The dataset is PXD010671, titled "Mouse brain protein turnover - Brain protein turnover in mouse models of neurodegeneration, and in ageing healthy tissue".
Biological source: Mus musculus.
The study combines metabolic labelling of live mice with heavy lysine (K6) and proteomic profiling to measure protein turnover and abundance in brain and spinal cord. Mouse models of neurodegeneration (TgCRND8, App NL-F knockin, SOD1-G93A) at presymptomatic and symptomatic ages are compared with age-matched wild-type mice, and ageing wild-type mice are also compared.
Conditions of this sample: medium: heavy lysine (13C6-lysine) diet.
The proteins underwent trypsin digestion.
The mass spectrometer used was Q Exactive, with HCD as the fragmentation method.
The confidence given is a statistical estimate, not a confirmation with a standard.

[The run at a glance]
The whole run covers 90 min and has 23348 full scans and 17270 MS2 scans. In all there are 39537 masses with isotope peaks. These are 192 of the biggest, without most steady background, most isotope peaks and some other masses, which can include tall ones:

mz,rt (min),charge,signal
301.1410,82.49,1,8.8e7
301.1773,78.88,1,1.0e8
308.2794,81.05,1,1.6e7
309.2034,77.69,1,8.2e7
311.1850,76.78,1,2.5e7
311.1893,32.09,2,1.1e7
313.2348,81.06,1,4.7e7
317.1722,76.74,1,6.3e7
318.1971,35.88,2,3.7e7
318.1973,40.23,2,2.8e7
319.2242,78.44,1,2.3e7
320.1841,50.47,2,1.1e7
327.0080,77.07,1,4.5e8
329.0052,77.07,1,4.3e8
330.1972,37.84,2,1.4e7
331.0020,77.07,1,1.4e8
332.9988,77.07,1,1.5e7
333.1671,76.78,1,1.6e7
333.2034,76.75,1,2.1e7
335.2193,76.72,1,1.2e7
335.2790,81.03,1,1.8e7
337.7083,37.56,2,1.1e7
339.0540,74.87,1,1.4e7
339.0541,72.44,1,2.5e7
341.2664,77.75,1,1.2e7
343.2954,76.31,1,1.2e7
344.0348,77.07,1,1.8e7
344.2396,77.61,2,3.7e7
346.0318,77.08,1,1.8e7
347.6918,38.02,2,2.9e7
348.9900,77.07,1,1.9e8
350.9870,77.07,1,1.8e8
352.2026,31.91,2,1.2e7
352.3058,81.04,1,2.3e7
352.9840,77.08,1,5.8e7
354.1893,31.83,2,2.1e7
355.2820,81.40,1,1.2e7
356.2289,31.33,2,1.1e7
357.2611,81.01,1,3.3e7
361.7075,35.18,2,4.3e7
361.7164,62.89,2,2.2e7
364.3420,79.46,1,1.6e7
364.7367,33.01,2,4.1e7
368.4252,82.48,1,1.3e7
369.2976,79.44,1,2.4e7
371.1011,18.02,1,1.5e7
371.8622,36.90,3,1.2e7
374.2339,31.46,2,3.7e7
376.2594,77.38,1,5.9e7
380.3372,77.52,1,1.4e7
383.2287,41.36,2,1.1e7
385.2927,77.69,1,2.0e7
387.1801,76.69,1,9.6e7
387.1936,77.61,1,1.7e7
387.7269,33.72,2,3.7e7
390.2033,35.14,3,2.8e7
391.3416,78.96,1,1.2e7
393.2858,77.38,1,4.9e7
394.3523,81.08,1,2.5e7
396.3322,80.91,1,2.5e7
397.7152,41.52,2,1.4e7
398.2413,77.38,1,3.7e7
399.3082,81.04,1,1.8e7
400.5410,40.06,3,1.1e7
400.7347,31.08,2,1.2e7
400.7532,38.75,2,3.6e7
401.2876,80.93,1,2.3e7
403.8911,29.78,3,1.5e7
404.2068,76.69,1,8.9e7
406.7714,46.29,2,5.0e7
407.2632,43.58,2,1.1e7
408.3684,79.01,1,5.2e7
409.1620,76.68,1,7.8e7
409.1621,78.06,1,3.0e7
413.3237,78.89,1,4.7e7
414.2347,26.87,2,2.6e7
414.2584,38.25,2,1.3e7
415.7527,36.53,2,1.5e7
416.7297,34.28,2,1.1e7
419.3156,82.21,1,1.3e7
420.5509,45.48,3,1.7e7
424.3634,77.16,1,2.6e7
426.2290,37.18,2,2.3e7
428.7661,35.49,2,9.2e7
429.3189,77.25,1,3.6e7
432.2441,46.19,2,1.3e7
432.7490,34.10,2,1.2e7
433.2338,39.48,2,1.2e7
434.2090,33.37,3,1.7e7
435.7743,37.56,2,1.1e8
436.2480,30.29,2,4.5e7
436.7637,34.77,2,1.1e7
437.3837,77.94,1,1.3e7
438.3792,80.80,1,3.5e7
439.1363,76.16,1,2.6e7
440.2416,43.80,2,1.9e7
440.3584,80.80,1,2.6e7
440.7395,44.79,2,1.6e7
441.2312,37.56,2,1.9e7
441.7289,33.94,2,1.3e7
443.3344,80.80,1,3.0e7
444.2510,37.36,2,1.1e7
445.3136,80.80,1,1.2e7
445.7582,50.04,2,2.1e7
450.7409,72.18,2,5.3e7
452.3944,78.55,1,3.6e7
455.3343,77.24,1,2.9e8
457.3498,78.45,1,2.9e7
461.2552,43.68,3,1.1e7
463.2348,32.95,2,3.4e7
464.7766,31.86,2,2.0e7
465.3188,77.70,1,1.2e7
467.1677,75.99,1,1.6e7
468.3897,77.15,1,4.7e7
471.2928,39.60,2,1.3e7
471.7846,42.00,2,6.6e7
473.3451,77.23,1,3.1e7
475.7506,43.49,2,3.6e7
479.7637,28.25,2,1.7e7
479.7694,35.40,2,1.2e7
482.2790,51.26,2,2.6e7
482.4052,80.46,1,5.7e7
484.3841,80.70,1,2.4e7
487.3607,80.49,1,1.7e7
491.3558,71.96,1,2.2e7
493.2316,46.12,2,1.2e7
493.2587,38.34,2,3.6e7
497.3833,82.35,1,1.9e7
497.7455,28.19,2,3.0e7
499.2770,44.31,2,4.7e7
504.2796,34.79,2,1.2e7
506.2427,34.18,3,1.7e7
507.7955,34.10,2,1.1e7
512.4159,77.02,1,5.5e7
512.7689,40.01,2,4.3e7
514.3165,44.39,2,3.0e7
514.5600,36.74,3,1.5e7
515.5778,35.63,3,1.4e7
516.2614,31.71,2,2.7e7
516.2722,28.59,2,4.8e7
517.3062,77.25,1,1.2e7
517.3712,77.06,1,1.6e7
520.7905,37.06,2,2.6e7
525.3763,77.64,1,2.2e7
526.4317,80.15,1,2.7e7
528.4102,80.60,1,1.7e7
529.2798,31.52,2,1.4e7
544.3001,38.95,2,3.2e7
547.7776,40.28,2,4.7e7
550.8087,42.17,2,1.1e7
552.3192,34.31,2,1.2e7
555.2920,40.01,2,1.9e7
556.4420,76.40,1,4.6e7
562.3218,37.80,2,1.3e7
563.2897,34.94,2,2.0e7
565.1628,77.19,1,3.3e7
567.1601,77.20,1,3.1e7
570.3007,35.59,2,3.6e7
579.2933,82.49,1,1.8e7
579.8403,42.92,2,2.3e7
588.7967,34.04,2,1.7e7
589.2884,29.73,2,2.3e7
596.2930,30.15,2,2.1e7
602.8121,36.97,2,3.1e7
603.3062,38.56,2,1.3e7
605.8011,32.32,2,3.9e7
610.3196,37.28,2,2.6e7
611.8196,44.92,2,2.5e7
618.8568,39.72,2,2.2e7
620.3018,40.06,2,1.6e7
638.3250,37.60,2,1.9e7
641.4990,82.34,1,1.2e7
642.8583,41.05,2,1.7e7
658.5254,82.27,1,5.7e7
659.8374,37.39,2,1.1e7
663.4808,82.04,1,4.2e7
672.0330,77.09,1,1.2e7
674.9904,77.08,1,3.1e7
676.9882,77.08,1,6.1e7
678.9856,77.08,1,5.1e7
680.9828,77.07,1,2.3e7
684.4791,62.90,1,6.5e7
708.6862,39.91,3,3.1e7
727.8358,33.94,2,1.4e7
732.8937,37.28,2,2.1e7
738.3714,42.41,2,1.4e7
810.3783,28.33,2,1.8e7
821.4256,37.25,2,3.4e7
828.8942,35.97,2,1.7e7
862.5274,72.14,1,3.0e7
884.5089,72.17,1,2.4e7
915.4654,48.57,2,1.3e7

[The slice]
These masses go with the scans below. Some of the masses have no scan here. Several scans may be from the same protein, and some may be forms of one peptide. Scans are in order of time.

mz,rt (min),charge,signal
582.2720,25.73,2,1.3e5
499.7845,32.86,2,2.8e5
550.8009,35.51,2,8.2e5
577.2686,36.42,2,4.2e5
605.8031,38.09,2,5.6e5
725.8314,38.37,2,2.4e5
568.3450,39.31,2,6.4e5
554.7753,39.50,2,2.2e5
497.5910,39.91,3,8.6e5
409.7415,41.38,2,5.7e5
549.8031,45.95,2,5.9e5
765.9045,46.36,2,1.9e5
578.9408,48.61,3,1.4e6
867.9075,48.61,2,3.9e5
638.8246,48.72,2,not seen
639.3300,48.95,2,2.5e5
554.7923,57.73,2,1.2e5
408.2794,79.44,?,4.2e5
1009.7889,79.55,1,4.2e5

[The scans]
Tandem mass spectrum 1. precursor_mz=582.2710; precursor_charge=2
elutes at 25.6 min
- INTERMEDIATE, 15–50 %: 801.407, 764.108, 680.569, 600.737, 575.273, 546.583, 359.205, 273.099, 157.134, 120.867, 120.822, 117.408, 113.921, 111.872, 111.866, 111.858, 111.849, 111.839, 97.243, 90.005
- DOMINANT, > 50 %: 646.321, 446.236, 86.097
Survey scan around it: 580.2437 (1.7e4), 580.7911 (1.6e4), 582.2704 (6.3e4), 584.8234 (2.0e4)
Peak identities: 359.205 [y3 +PSR] | 446.236 [y4 +S] | 575.273 [y5 +E] | 646.321 [y6 +A] | 157.134 [a2] | 86.097 [imm L/I]
Likeliest peptide: LADAM(ox)AESPSR 90%
Protein: BCAS3 microtubule associated cell migration factor (Bcas3, Q8CCN5)

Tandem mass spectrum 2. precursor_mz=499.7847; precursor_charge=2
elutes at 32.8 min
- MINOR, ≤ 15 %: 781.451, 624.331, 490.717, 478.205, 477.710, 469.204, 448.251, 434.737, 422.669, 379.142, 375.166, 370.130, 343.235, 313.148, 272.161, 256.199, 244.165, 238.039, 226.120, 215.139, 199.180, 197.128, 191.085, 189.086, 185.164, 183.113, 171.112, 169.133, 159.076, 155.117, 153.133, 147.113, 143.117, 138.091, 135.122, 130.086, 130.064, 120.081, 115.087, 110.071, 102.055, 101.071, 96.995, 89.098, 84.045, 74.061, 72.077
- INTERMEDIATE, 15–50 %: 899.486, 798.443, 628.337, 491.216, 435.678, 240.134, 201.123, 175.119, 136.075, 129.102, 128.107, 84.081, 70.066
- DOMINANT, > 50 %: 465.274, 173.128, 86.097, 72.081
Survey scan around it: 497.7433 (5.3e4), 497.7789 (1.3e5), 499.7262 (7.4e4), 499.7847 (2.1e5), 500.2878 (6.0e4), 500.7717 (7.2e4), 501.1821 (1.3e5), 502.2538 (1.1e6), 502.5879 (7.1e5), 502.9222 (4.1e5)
Peak identities: 153.133 [y1 +K(+6)] | 465.274 [y4 +PNT] | 628.337 [y5 +Y] | 798.443 [y7 +GL] | 899.486 [y8 +T] | 201.123 [b2 +VT] | 135.122 [y1-H2O] | 448.251 [y4-NH3] | 183.113 [b2-H2O] | 240.134 [b3-H2O] | 173.128 [a2] | 143.117 [int GL-CO] | 159.076 [int TG] | 171.112 [int GL] | 272.161 [int TGL] | 313.148 [int PNT] | 375.166 [int YPN] | 70.066 [imm P] | 72.081 [imm V] | 74.061 [imm T] | 86.097 [imm L/I] | 136.075 [imm Y]
Likeliest peptide: VTGLYPNTK(+6) 99%
Protein: Contactin-2 (Cntn2, Q61330)

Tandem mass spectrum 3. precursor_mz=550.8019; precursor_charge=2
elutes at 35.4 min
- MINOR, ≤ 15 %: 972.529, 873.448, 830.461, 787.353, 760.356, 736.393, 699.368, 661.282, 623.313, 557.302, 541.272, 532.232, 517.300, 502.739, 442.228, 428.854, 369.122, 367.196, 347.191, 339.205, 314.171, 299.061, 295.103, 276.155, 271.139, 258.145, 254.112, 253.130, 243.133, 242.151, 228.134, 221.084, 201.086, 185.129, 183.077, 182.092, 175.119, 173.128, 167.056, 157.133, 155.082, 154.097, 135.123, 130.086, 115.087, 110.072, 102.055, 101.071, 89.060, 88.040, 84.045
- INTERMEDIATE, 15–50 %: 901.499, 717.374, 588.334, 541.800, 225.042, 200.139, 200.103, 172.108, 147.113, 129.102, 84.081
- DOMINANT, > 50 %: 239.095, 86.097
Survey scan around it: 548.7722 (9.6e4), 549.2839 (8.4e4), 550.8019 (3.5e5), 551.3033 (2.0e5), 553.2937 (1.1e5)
Peak identities: 147.113 [y1 +K] | 276.155 [y2 +E] | 347.191 [y3 +A] | 517.300 [y5 +GL] | 588.334 [y6 +A] | 717.374 [y7 +E] | 830.461 [y8 +L] | 901.499 [y9 +A] | 972.529 [y10 +A] | 200.103 [b2 +QA] | 271.139 [b3 +A] | 129.102 [y1-H2O] | 130.086 [y1-NH3] | 258.145 [y2-H2O] | 699.368 [y7-H2O] | 182.092 [b2-H2O] | 183.077 [b2-NH3] | 253.130 [b3-H2O] | 254.112 [b3-NH3] | 367.196 [b4-NH3] | 623.313 [b7-H2O] | 736.393 [b8-H2O] | 101.071 [a1] | 172.108 [a2] | 541.800 [prec-H2O++] | 157.133 [int AL-CO] | 185.129 [int AL] | 201.086 [int EA] | 242.151 [int AGL] | 243.133 [int LE] | 314.171 [int ALE] | 84.045 [imm E-H2O] | 84.081 [imm K-NH3] | 86.097 [imm L/I] | 102.055 [imm E]
Likeliest peptide: QAALEAGLAEK 99%
Protein: Valine--tRNA ligase, mitochondrial (Vars2, Q3U2A8)

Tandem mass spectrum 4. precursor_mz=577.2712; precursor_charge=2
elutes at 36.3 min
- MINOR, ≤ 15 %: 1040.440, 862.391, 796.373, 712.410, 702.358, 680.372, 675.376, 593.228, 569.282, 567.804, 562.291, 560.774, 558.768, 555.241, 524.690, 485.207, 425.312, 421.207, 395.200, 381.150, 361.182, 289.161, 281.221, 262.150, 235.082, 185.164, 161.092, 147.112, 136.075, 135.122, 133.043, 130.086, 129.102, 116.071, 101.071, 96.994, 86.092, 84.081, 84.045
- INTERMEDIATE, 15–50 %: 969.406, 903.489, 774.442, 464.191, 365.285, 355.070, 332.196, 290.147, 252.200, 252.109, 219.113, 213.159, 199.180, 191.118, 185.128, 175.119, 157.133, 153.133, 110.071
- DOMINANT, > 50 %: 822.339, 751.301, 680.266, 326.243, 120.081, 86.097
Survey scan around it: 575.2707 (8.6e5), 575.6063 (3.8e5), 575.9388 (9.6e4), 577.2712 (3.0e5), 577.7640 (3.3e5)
Peak identities: 175.119 [y1 +R] | 464.191 [y3 +C(cam)E] | 593.228 [y4 +E] | 680.266 [y5 +S] | 751.301 [y6 +A] | 822.339 [y7 +A] | 969.406 [y8 +F] | 485.207 [y8++] | 1040.440 [y9 +A] | 185.128 [b2 +LA] | 332.196 [b3 +F] | 157.133 [a2] | 191.118 [int AF-CO] | 219.113 [int AF] | 290.147 [int AFA] | 84.045 [imm E-H2O] | 86.097 [imm L/I] | 120.081 [imm F] | 133.043 [imm C(cam)]
Likeliest peptide: LAFAASEC(cam)ER 99%
Protein: Valine--tRNA ligase, mitochondrial (Vars2, Q3U2A8)

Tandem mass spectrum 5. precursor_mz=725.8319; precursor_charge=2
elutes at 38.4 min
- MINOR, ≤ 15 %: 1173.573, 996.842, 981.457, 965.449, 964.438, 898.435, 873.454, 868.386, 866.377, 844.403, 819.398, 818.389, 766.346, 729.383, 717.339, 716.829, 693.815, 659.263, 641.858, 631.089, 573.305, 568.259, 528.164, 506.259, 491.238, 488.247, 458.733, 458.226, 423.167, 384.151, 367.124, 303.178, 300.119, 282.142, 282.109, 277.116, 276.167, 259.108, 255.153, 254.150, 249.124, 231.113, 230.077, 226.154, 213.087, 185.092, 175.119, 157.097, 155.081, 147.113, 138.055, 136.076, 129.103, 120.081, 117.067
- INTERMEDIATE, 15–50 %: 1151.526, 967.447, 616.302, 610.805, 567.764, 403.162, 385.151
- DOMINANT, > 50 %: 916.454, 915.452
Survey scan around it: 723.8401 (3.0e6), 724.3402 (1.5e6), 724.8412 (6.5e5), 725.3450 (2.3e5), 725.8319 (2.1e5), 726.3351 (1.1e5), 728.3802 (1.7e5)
Peak identities: -
Likeliest peptide: no peptide assigned

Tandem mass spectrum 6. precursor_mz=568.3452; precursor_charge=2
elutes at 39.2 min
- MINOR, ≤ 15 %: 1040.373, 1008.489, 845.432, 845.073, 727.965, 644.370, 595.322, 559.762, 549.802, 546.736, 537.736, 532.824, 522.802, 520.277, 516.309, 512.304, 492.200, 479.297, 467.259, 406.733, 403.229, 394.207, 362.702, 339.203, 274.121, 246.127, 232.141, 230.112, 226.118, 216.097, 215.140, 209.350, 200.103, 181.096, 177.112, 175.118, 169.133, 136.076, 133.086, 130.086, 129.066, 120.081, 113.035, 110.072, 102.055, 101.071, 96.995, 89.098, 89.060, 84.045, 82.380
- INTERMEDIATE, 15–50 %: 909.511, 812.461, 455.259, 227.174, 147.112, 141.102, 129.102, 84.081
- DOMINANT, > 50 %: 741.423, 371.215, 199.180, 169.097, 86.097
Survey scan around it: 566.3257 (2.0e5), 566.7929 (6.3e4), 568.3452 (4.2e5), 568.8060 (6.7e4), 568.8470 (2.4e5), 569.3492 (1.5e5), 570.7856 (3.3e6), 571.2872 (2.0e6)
Peak identities: 147.112 [y1 +K] | 403.229 [y4 +GAQ] | 516.309 [y5 +L] | 644.370 [y6 +Q] | 741.423 [y7 +P] | 371.215 [y7++] | 812.461 [y8 +A] | 406.733 [y8++] | 909.511 [y9 +P] | 455.259 [y9++] | 227.174 [b2 +IL] | 129.102 [y1-H2O] | 130.086 [y1-NH3] | 362.702 [y7-NH3++] | 199.180 [a2] | 129.066 [int GA] | 141.102 [int PA-CO] | 169.097 [int PA] | 200.103 [int AQ] | 226.118 [int PQ] | 339.203 [int PQL] | 394.207 [int PAPQ] | 467.259 [int PQLGA] | 595.322 [int PQLGAQ] | 84.045 [imm Q-NH3] | 84.081 [imm K-NH3] | 86.097 [imm L/I] | 101.071 [imm Q]
Likeliest peptide: ILPAPQLGAQK 99%
Protein: BCAS3 microtubule associated cell migration factor (Bcas3, Q8CCN5)

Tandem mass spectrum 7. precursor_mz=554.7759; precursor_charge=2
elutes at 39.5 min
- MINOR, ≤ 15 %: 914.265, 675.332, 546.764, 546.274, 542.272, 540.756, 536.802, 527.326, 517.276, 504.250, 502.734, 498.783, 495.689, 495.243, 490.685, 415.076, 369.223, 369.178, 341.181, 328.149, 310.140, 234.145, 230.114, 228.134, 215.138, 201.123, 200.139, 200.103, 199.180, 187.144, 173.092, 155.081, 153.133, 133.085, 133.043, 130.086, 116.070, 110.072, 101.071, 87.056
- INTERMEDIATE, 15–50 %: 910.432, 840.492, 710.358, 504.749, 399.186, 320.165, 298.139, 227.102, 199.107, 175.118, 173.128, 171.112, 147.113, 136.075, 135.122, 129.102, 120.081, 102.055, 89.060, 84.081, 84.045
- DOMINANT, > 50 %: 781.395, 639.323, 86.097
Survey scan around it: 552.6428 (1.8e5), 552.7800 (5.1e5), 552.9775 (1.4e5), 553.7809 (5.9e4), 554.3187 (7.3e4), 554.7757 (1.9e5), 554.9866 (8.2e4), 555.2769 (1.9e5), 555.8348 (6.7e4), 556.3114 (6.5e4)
Peak identities: 175.118 [y1 +R] | 542.272 [y4 +GFY] | 639.323 [y5 +P] | 320.165 [y5++] | 710.358 [y6 +A] | 781.395 [y7 +A] | 910.432 [y8 +E] | 504.250 [y9++ +P] | 199.107 [b2 +TP] | 328.149 [b3 +E] | 399.186 [b4 +A] | 495.243 [y9-H2O++] | 310.140 [b3-H2O] | 171.112 [a2] | 155.081 [int PG] | 227.102 [int PE] | 298.139 [int PEA] | 369.178 [int PEAA] | 84.045 [imm E-H2O] | 102.055 [imm E] | 120.081 [imm F] | 136.075 [imm Y]
Likeliest peptide: TPEAAPGFYR 99%
Protein: Stxbp5l protein (Stxbp5l, B7ZN50)

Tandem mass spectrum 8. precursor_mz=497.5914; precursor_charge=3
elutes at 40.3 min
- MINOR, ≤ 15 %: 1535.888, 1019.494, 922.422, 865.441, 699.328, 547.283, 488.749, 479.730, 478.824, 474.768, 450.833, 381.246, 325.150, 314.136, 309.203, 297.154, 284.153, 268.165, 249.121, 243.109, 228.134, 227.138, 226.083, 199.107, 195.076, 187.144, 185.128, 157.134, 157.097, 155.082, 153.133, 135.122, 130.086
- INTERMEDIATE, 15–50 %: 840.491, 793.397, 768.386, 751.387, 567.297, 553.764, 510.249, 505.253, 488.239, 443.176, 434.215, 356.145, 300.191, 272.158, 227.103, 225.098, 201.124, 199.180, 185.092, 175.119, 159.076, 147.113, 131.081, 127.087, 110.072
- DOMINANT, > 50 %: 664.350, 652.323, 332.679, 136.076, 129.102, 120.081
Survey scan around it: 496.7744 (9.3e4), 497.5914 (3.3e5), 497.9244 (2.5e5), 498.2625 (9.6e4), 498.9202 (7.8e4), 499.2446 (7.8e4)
Peak identities: 175.119 [y1 +R] | 567.297 [y5] | 284.153 [y5++] | 664.350 [y6 +P] | 332.679 [y6++] | 793.397 [y7 +E] | 1019.494 [y9 +PE] | 510.249 [y9++] | 553.764 [y10++ +S] | 159.076 [b2 +SA] | 272.158 [b3 +L] | 131.081 [a2] | 314.136 [int SPE] | 356.145 [int PEE] | 443.176 [int SPEE] | 110.072 [imm H]
Likeliest peptide: SALLSPEEPPASHR 99%
Protein: Endoplasmic reticulum transmembrane helix translocase (Atp13a1, Q9EPE9)

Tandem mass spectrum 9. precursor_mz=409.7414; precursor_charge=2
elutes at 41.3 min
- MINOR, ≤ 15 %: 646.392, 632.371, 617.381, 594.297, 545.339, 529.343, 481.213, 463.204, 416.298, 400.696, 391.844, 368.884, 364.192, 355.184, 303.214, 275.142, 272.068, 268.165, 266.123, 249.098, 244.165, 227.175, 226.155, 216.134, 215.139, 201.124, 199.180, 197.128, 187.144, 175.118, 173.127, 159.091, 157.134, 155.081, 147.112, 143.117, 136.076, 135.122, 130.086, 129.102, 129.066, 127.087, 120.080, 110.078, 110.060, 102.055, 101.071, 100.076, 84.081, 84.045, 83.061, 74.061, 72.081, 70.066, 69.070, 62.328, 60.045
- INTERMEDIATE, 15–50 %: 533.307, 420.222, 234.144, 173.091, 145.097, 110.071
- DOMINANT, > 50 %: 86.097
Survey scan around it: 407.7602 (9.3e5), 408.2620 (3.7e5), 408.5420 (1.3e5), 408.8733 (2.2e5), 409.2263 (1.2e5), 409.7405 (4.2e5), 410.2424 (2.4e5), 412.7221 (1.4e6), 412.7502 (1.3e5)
Peak identities: 147.112 [y1 +K] | 234.144 [y2 +S] | 420.222 [y3 +W] | 533.307 [y4 +L] | 646.392 [y5 +I] | 173.091 [b2 +AT] | 129.102 [y1-H2O] | 130.086 [y1-NH3] | 216.134 [y2-H2O] | 155.081 [b2-H2O] | 268.165 [b3-H2O] | 145.097 [a2] | 187.144 [int TI-CO] | 197.128 [int TI-H2O] | 199.180 [int IL-CO] | 215.139 [int TI] | 227.175 [int IL] | 60.045 [imm S] | 74.061 [imm T] | 84.081 [imm K-NH3] | 86.097 [imm L/I] | 159.091 [imm W]
Likeliest peptide: ATILWSK 98%
Protein: Contactin-2 (Cntn2, Q61330)
Another precursor seems to contribute: HQTNISELKR/3 at m/z 409.23, with 175.118 [y1] | 266.123 [b2] | 303.214 [y2] | 416.298 [y3] | 481.213 [b4] | 545.339 [y4] | 594.297 [b5] | 632.371 [y5]

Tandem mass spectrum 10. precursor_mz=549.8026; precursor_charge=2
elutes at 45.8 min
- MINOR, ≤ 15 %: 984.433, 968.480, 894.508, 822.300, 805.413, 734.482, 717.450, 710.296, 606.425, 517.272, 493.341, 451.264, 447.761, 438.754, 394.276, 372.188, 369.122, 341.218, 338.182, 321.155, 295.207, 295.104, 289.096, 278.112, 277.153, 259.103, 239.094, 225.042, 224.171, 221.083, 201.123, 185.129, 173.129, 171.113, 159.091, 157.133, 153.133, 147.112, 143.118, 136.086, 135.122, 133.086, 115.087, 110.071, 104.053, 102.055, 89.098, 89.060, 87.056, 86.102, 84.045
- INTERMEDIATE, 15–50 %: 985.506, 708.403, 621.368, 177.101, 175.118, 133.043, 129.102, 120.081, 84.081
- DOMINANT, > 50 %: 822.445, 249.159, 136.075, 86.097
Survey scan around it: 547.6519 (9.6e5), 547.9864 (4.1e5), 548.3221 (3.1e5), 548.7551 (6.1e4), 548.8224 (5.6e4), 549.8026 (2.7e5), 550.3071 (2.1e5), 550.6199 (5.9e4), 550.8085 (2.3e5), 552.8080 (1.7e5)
Peak identities: 175.118 [y1 +R] | 338.182 [y2 +Y] | 451.264 [y3 +L] | 621.368 [y5 +GL] | 708.403 [y6 +S] | 822.445 [y7 +N] | 985.506 [y8 +Y] | 277.153 [b2 +LY] | 321.155 [y2-NH3] | 805.413 [y7-NH3] | 968.480 [y8-NH3] | 249.159 [a2] | 143.118 [int GL-CO] | 171.113 [int GL] | 259.103 [int NSG] | 278.112 [int YN] | 372.188 [int NSGL] | 86.097 [imm L/I] | 87.056 [imm N] | 136.075 [imm Y]
Likeliest peptide: LYNSGLLYR 99%
Protein: Valine--tRNA ligase, mitochondrial (Vars2, Q3U2A8)

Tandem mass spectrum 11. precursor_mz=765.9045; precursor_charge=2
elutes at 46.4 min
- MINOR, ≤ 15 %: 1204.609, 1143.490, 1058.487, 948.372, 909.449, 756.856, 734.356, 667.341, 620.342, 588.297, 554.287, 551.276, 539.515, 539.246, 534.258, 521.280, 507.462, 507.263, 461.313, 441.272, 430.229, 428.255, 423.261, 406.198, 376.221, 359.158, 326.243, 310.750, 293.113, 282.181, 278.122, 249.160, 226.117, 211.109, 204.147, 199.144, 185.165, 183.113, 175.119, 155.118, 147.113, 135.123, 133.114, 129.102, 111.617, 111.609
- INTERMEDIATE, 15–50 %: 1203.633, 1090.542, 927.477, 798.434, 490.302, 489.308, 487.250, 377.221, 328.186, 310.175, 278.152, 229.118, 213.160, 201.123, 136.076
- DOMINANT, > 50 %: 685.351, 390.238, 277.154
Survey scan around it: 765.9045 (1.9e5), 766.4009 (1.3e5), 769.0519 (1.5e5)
Peak identities: 147.113 [y1 +K] | 430.229 [y4 +PGE] | 487.250 [y5 +G] | 588.297 [y6 +T] | 685.351 [y7 +P] | 798.434 [y8 +I] | 927.477 [y9 +E] | 1090.542 [y10 +Y] | 1203.633 [y11 +L] | 229.118 [b2 +EV] | 328.186 [b3 +V] | 441.272 [b4 +L] | 129.102 [y1-H2O] | 667.341 [y7-H2O] | 211.109 [b2-H2O] | 310.175 [b3-H2O] | 423.261 [b4-H2O] | 201.123 [a2] | 185.165 [int VL-CO] | 199.144 [int VV] | 213.160 [int VL] | 249.160 [int LY-CO] | 277.154 [int LY] | 293.113 [int YE] | 376.221 [int VLY] | 406.198 [int LYE] | 539.246 [int PTGPGE] | 136.076 [imm Y]
Likeliest peptide: EVVLYEIPTGPGEK 99%
Protein: Valine--tRNA ligase, mitochondrial (Vars2, Q3U2A8)

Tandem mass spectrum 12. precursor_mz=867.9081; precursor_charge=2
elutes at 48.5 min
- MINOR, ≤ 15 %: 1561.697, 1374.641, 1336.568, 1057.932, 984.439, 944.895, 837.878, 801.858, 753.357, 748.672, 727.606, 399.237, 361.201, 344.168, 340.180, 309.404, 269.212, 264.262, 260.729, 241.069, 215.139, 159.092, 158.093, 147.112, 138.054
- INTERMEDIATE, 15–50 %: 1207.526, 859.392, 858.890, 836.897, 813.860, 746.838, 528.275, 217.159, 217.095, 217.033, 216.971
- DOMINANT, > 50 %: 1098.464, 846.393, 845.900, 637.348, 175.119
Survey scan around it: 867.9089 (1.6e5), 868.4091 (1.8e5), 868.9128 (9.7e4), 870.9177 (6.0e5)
Peak identities: 175.119 [y1 +R] | 361.201 [y2 +W] | 637.348 [y4 +YL] | 1207.526 [y9] | 1336.568 [y10 +E] | 746.838 [y11++ +R] | 399.237 [b3 +IER] | 528.275 [b4 +E] | 1098.464 [b9] | 1374.641 [b11 +YL] | 158.093 [y1-NH3] | 344.168 [y2-NH3] | 215.139 [a2] | 858.890 [prec-H2O++] | 859.392 [prec-NH3++] | 159.092 [imm W]
Likeliest peptide: IEREPEDNDYLWR 99%
Protein: Anion exchange protein (Slc4a4, E9Q8N8)

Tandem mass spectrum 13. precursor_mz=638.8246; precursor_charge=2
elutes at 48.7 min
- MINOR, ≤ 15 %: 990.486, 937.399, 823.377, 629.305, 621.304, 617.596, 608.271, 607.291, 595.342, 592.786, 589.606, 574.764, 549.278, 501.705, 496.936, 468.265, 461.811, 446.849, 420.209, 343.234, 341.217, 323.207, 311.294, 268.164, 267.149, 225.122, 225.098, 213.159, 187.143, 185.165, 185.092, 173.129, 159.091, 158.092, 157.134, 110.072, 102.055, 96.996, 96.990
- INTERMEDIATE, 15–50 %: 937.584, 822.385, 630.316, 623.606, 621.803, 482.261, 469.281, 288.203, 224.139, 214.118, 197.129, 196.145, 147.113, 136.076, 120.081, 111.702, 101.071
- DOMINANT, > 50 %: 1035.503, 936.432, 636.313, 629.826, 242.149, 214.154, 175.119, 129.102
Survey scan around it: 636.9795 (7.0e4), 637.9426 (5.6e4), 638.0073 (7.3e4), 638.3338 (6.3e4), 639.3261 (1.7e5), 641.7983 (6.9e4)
Peak identities: 175.119 [y1 +R] | 288.203 [y2 +L] | 549.278 [y4 +C(cam)T] | 636.313 [y5 +S] | 822.385 [y6 +W] | 936.432 [y7 +N] | 1035.503 [y8 +V] | 242.149 [b2 +QL] | 341.217 [b3 +V] | 158.092 [y1-NH3] | 224.139 [b2-H2O] | 225.122 [b2-NH3] | 323.207 [b3-H2O] | 101.071 [a1] | 214.154 [a2] | 629.826 [prec-H2O++] | 630.316 [prec-NH3++] | 185.165 [int LV-CO] | 213.159 [int LV] | 214.118 [int VN] | 159.091 [imm W]
Likeliest peptide: QLVNWSC(cam)TLR 99%
Protein: Valine--tRNA ligase, mitochondrial (Vars2, Q3U2A8)

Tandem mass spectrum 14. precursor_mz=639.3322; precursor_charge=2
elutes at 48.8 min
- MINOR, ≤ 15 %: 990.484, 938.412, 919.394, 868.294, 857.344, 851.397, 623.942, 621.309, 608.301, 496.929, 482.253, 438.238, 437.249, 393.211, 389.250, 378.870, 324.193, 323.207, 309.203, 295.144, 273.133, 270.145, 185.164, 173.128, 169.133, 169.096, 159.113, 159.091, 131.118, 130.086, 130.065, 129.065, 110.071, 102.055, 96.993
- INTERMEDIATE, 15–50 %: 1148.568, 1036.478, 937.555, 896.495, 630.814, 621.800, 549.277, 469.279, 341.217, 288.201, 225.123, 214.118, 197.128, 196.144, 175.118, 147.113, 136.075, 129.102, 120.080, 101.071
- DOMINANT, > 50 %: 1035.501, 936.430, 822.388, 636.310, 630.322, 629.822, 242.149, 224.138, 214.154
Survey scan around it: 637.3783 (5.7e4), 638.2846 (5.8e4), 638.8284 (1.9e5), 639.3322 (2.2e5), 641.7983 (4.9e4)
Peak identities: 175.118 [y1 +R] | 288.201 [y2 +L] | 389.250 [y3 +T] | 549.277 [y4 +C(cam)] | 636.310 [y5 +S] | 822.388 [y6 +W] | 936.430 [y7 +N] | 1035.501 [y8 +V] | 242.149 [b2 +QL] | 341.217 [b3 +V] | 919.394 [y7-NH3] | 224.138 [b2-H2O] | 225.123 [b2-NH3] | 323.207 [b3-H2O] | 324.193 [b3-NH3] | 437.249 [b4-H2O] | 438.238 [b4-NH3] | 101.071 [a1] | 214.154 [a2] | 629.822 [prec-H2O++] | 214.118 [int VN] | 159.091 [imm W] | 630.322 [prec-H2O++ isotope]
Likeliest peptide: QLVNWSC(cam)TLR via the M+1 peak 99%
Protein: Valine--tRNA ligase, mitochondrial (Vars2, Q3U2A8)

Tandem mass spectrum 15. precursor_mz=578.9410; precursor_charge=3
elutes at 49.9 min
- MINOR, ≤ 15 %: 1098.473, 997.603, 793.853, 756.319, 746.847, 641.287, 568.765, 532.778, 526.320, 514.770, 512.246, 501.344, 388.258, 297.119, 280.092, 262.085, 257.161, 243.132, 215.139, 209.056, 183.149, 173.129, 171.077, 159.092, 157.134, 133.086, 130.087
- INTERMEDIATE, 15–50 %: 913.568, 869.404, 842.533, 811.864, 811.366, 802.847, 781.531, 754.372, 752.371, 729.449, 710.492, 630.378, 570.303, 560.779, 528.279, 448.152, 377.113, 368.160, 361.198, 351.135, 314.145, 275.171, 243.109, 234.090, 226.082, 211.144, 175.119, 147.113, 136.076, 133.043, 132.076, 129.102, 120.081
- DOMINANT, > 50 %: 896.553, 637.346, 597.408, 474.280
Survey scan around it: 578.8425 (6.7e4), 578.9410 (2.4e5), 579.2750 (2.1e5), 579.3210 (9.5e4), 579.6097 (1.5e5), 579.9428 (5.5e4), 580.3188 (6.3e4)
The same neutral mass as scan 12, in a different charge state. Recurring here: that scan's b4, b9, y1, y2, y4 and y11++.
Peak identities: 175.119 [y1 +R] | 361.198 [y2 +W] | 474.280 [y3 +L] | 637.346 [y4 +Y] | 752.371 [y5 +D] | 746.847 [y11++] | 811.366 [y12++ +E] | 243.132 [b2 +IE] | 528.279 [b4 +RE] | 754.372 [b6 +PE] | 869.404 [b7 +D] | 1098.473 [b9 +ND] | 802.847 [y12-NH3++] | 215.139 [a2] | 512.246 [int EREP] | 136.076 [imm Y] | 159.092 [imm W] | 811.864 [y12++ isotope]
Likeliest peptide: IEREPEDNDYLWR 99%
Protein: Anion exchange protein (Slc4a4, E9Q8N8)

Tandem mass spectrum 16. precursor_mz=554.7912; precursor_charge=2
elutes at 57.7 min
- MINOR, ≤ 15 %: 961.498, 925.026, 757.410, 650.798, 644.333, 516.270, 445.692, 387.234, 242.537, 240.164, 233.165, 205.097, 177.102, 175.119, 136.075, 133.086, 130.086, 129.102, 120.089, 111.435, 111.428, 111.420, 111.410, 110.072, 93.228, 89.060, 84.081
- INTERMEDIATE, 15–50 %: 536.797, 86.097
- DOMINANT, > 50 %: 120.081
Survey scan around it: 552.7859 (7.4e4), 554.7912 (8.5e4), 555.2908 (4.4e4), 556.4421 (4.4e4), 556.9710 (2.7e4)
Peak identities: 240.164 [y2 +SK(+6)] | 387.234 [y3 +F] | 516.270 [y4 +E] | 644.333 [y5 +Q] | 757.410 [y6 +L] | 961.498 [y8 +GF] | 205.097 [b2 +FG] | 177.102 [a2] | 86.097 [imm L/I] | 120.081 [imm F]
Likeliest peptide: FGFLQEFSK(+6) 99%
Protein: Contactin-2 (Cntn2, Q61330)

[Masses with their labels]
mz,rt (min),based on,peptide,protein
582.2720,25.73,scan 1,LADAM(ox)AESPSR,Bcas3
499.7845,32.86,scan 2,VTGLYPNTK(+6),Cntn2
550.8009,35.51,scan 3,QAALEAGLAEK,Vars2
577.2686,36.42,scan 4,LAFAASEC(cam)ER,Vars2
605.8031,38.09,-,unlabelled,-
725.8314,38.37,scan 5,unlabelled,-
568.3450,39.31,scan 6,ILPAPQLGAQK,Bcas3
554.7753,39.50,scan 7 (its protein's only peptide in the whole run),TPEAAPGFYR,Stxbp5l (rests on one peptide)
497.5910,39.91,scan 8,SALLSPEEPPASHR,Atp13a1
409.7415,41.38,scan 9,ATILWSK,Cntn2
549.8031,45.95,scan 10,LYNSGLLYR,Vars2
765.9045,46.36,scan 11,EVVLYEIPTGPGEK,Vars2
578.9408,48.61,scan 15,IEREPEDNDYLWR,Slc4a4
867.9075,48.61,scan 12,IEREPEDNDYLWR,Slc4a4
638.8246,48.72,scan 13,QLVNWSC(cam)TLR,Vars2
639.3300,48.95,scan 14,QLVNWSC(cam)TLR via the M+1 peak,Vars2
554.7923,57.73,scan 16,FGFLQEFSK(+6),Cntn2
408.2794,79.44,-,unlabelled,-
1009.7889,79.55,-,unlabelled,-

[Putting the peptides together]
- Scans 1 and 6: 2 peptides of BCAS3 microtubule associated cell migration factor (Bcas3, Q8CCN5). These scans cover residues 128-138 and 862-872 of its 928 residues.
- Scans 2, 9 and 16: 3 peptides of Contactin-2 (Cntn2, Q61330). These scans cover residues 131-139, 450-456 and 877-885 of its 1040 residues.
- Scans 3, 4, 10, 11, 13 and 14: 5 peptides of Valine--tRNA ligase, mitochondrial (Vars2, Q3U2A8). These scans cover residues 55-65, 80-93, 264-272, 275-284 and 787-796 of its 1060 residues.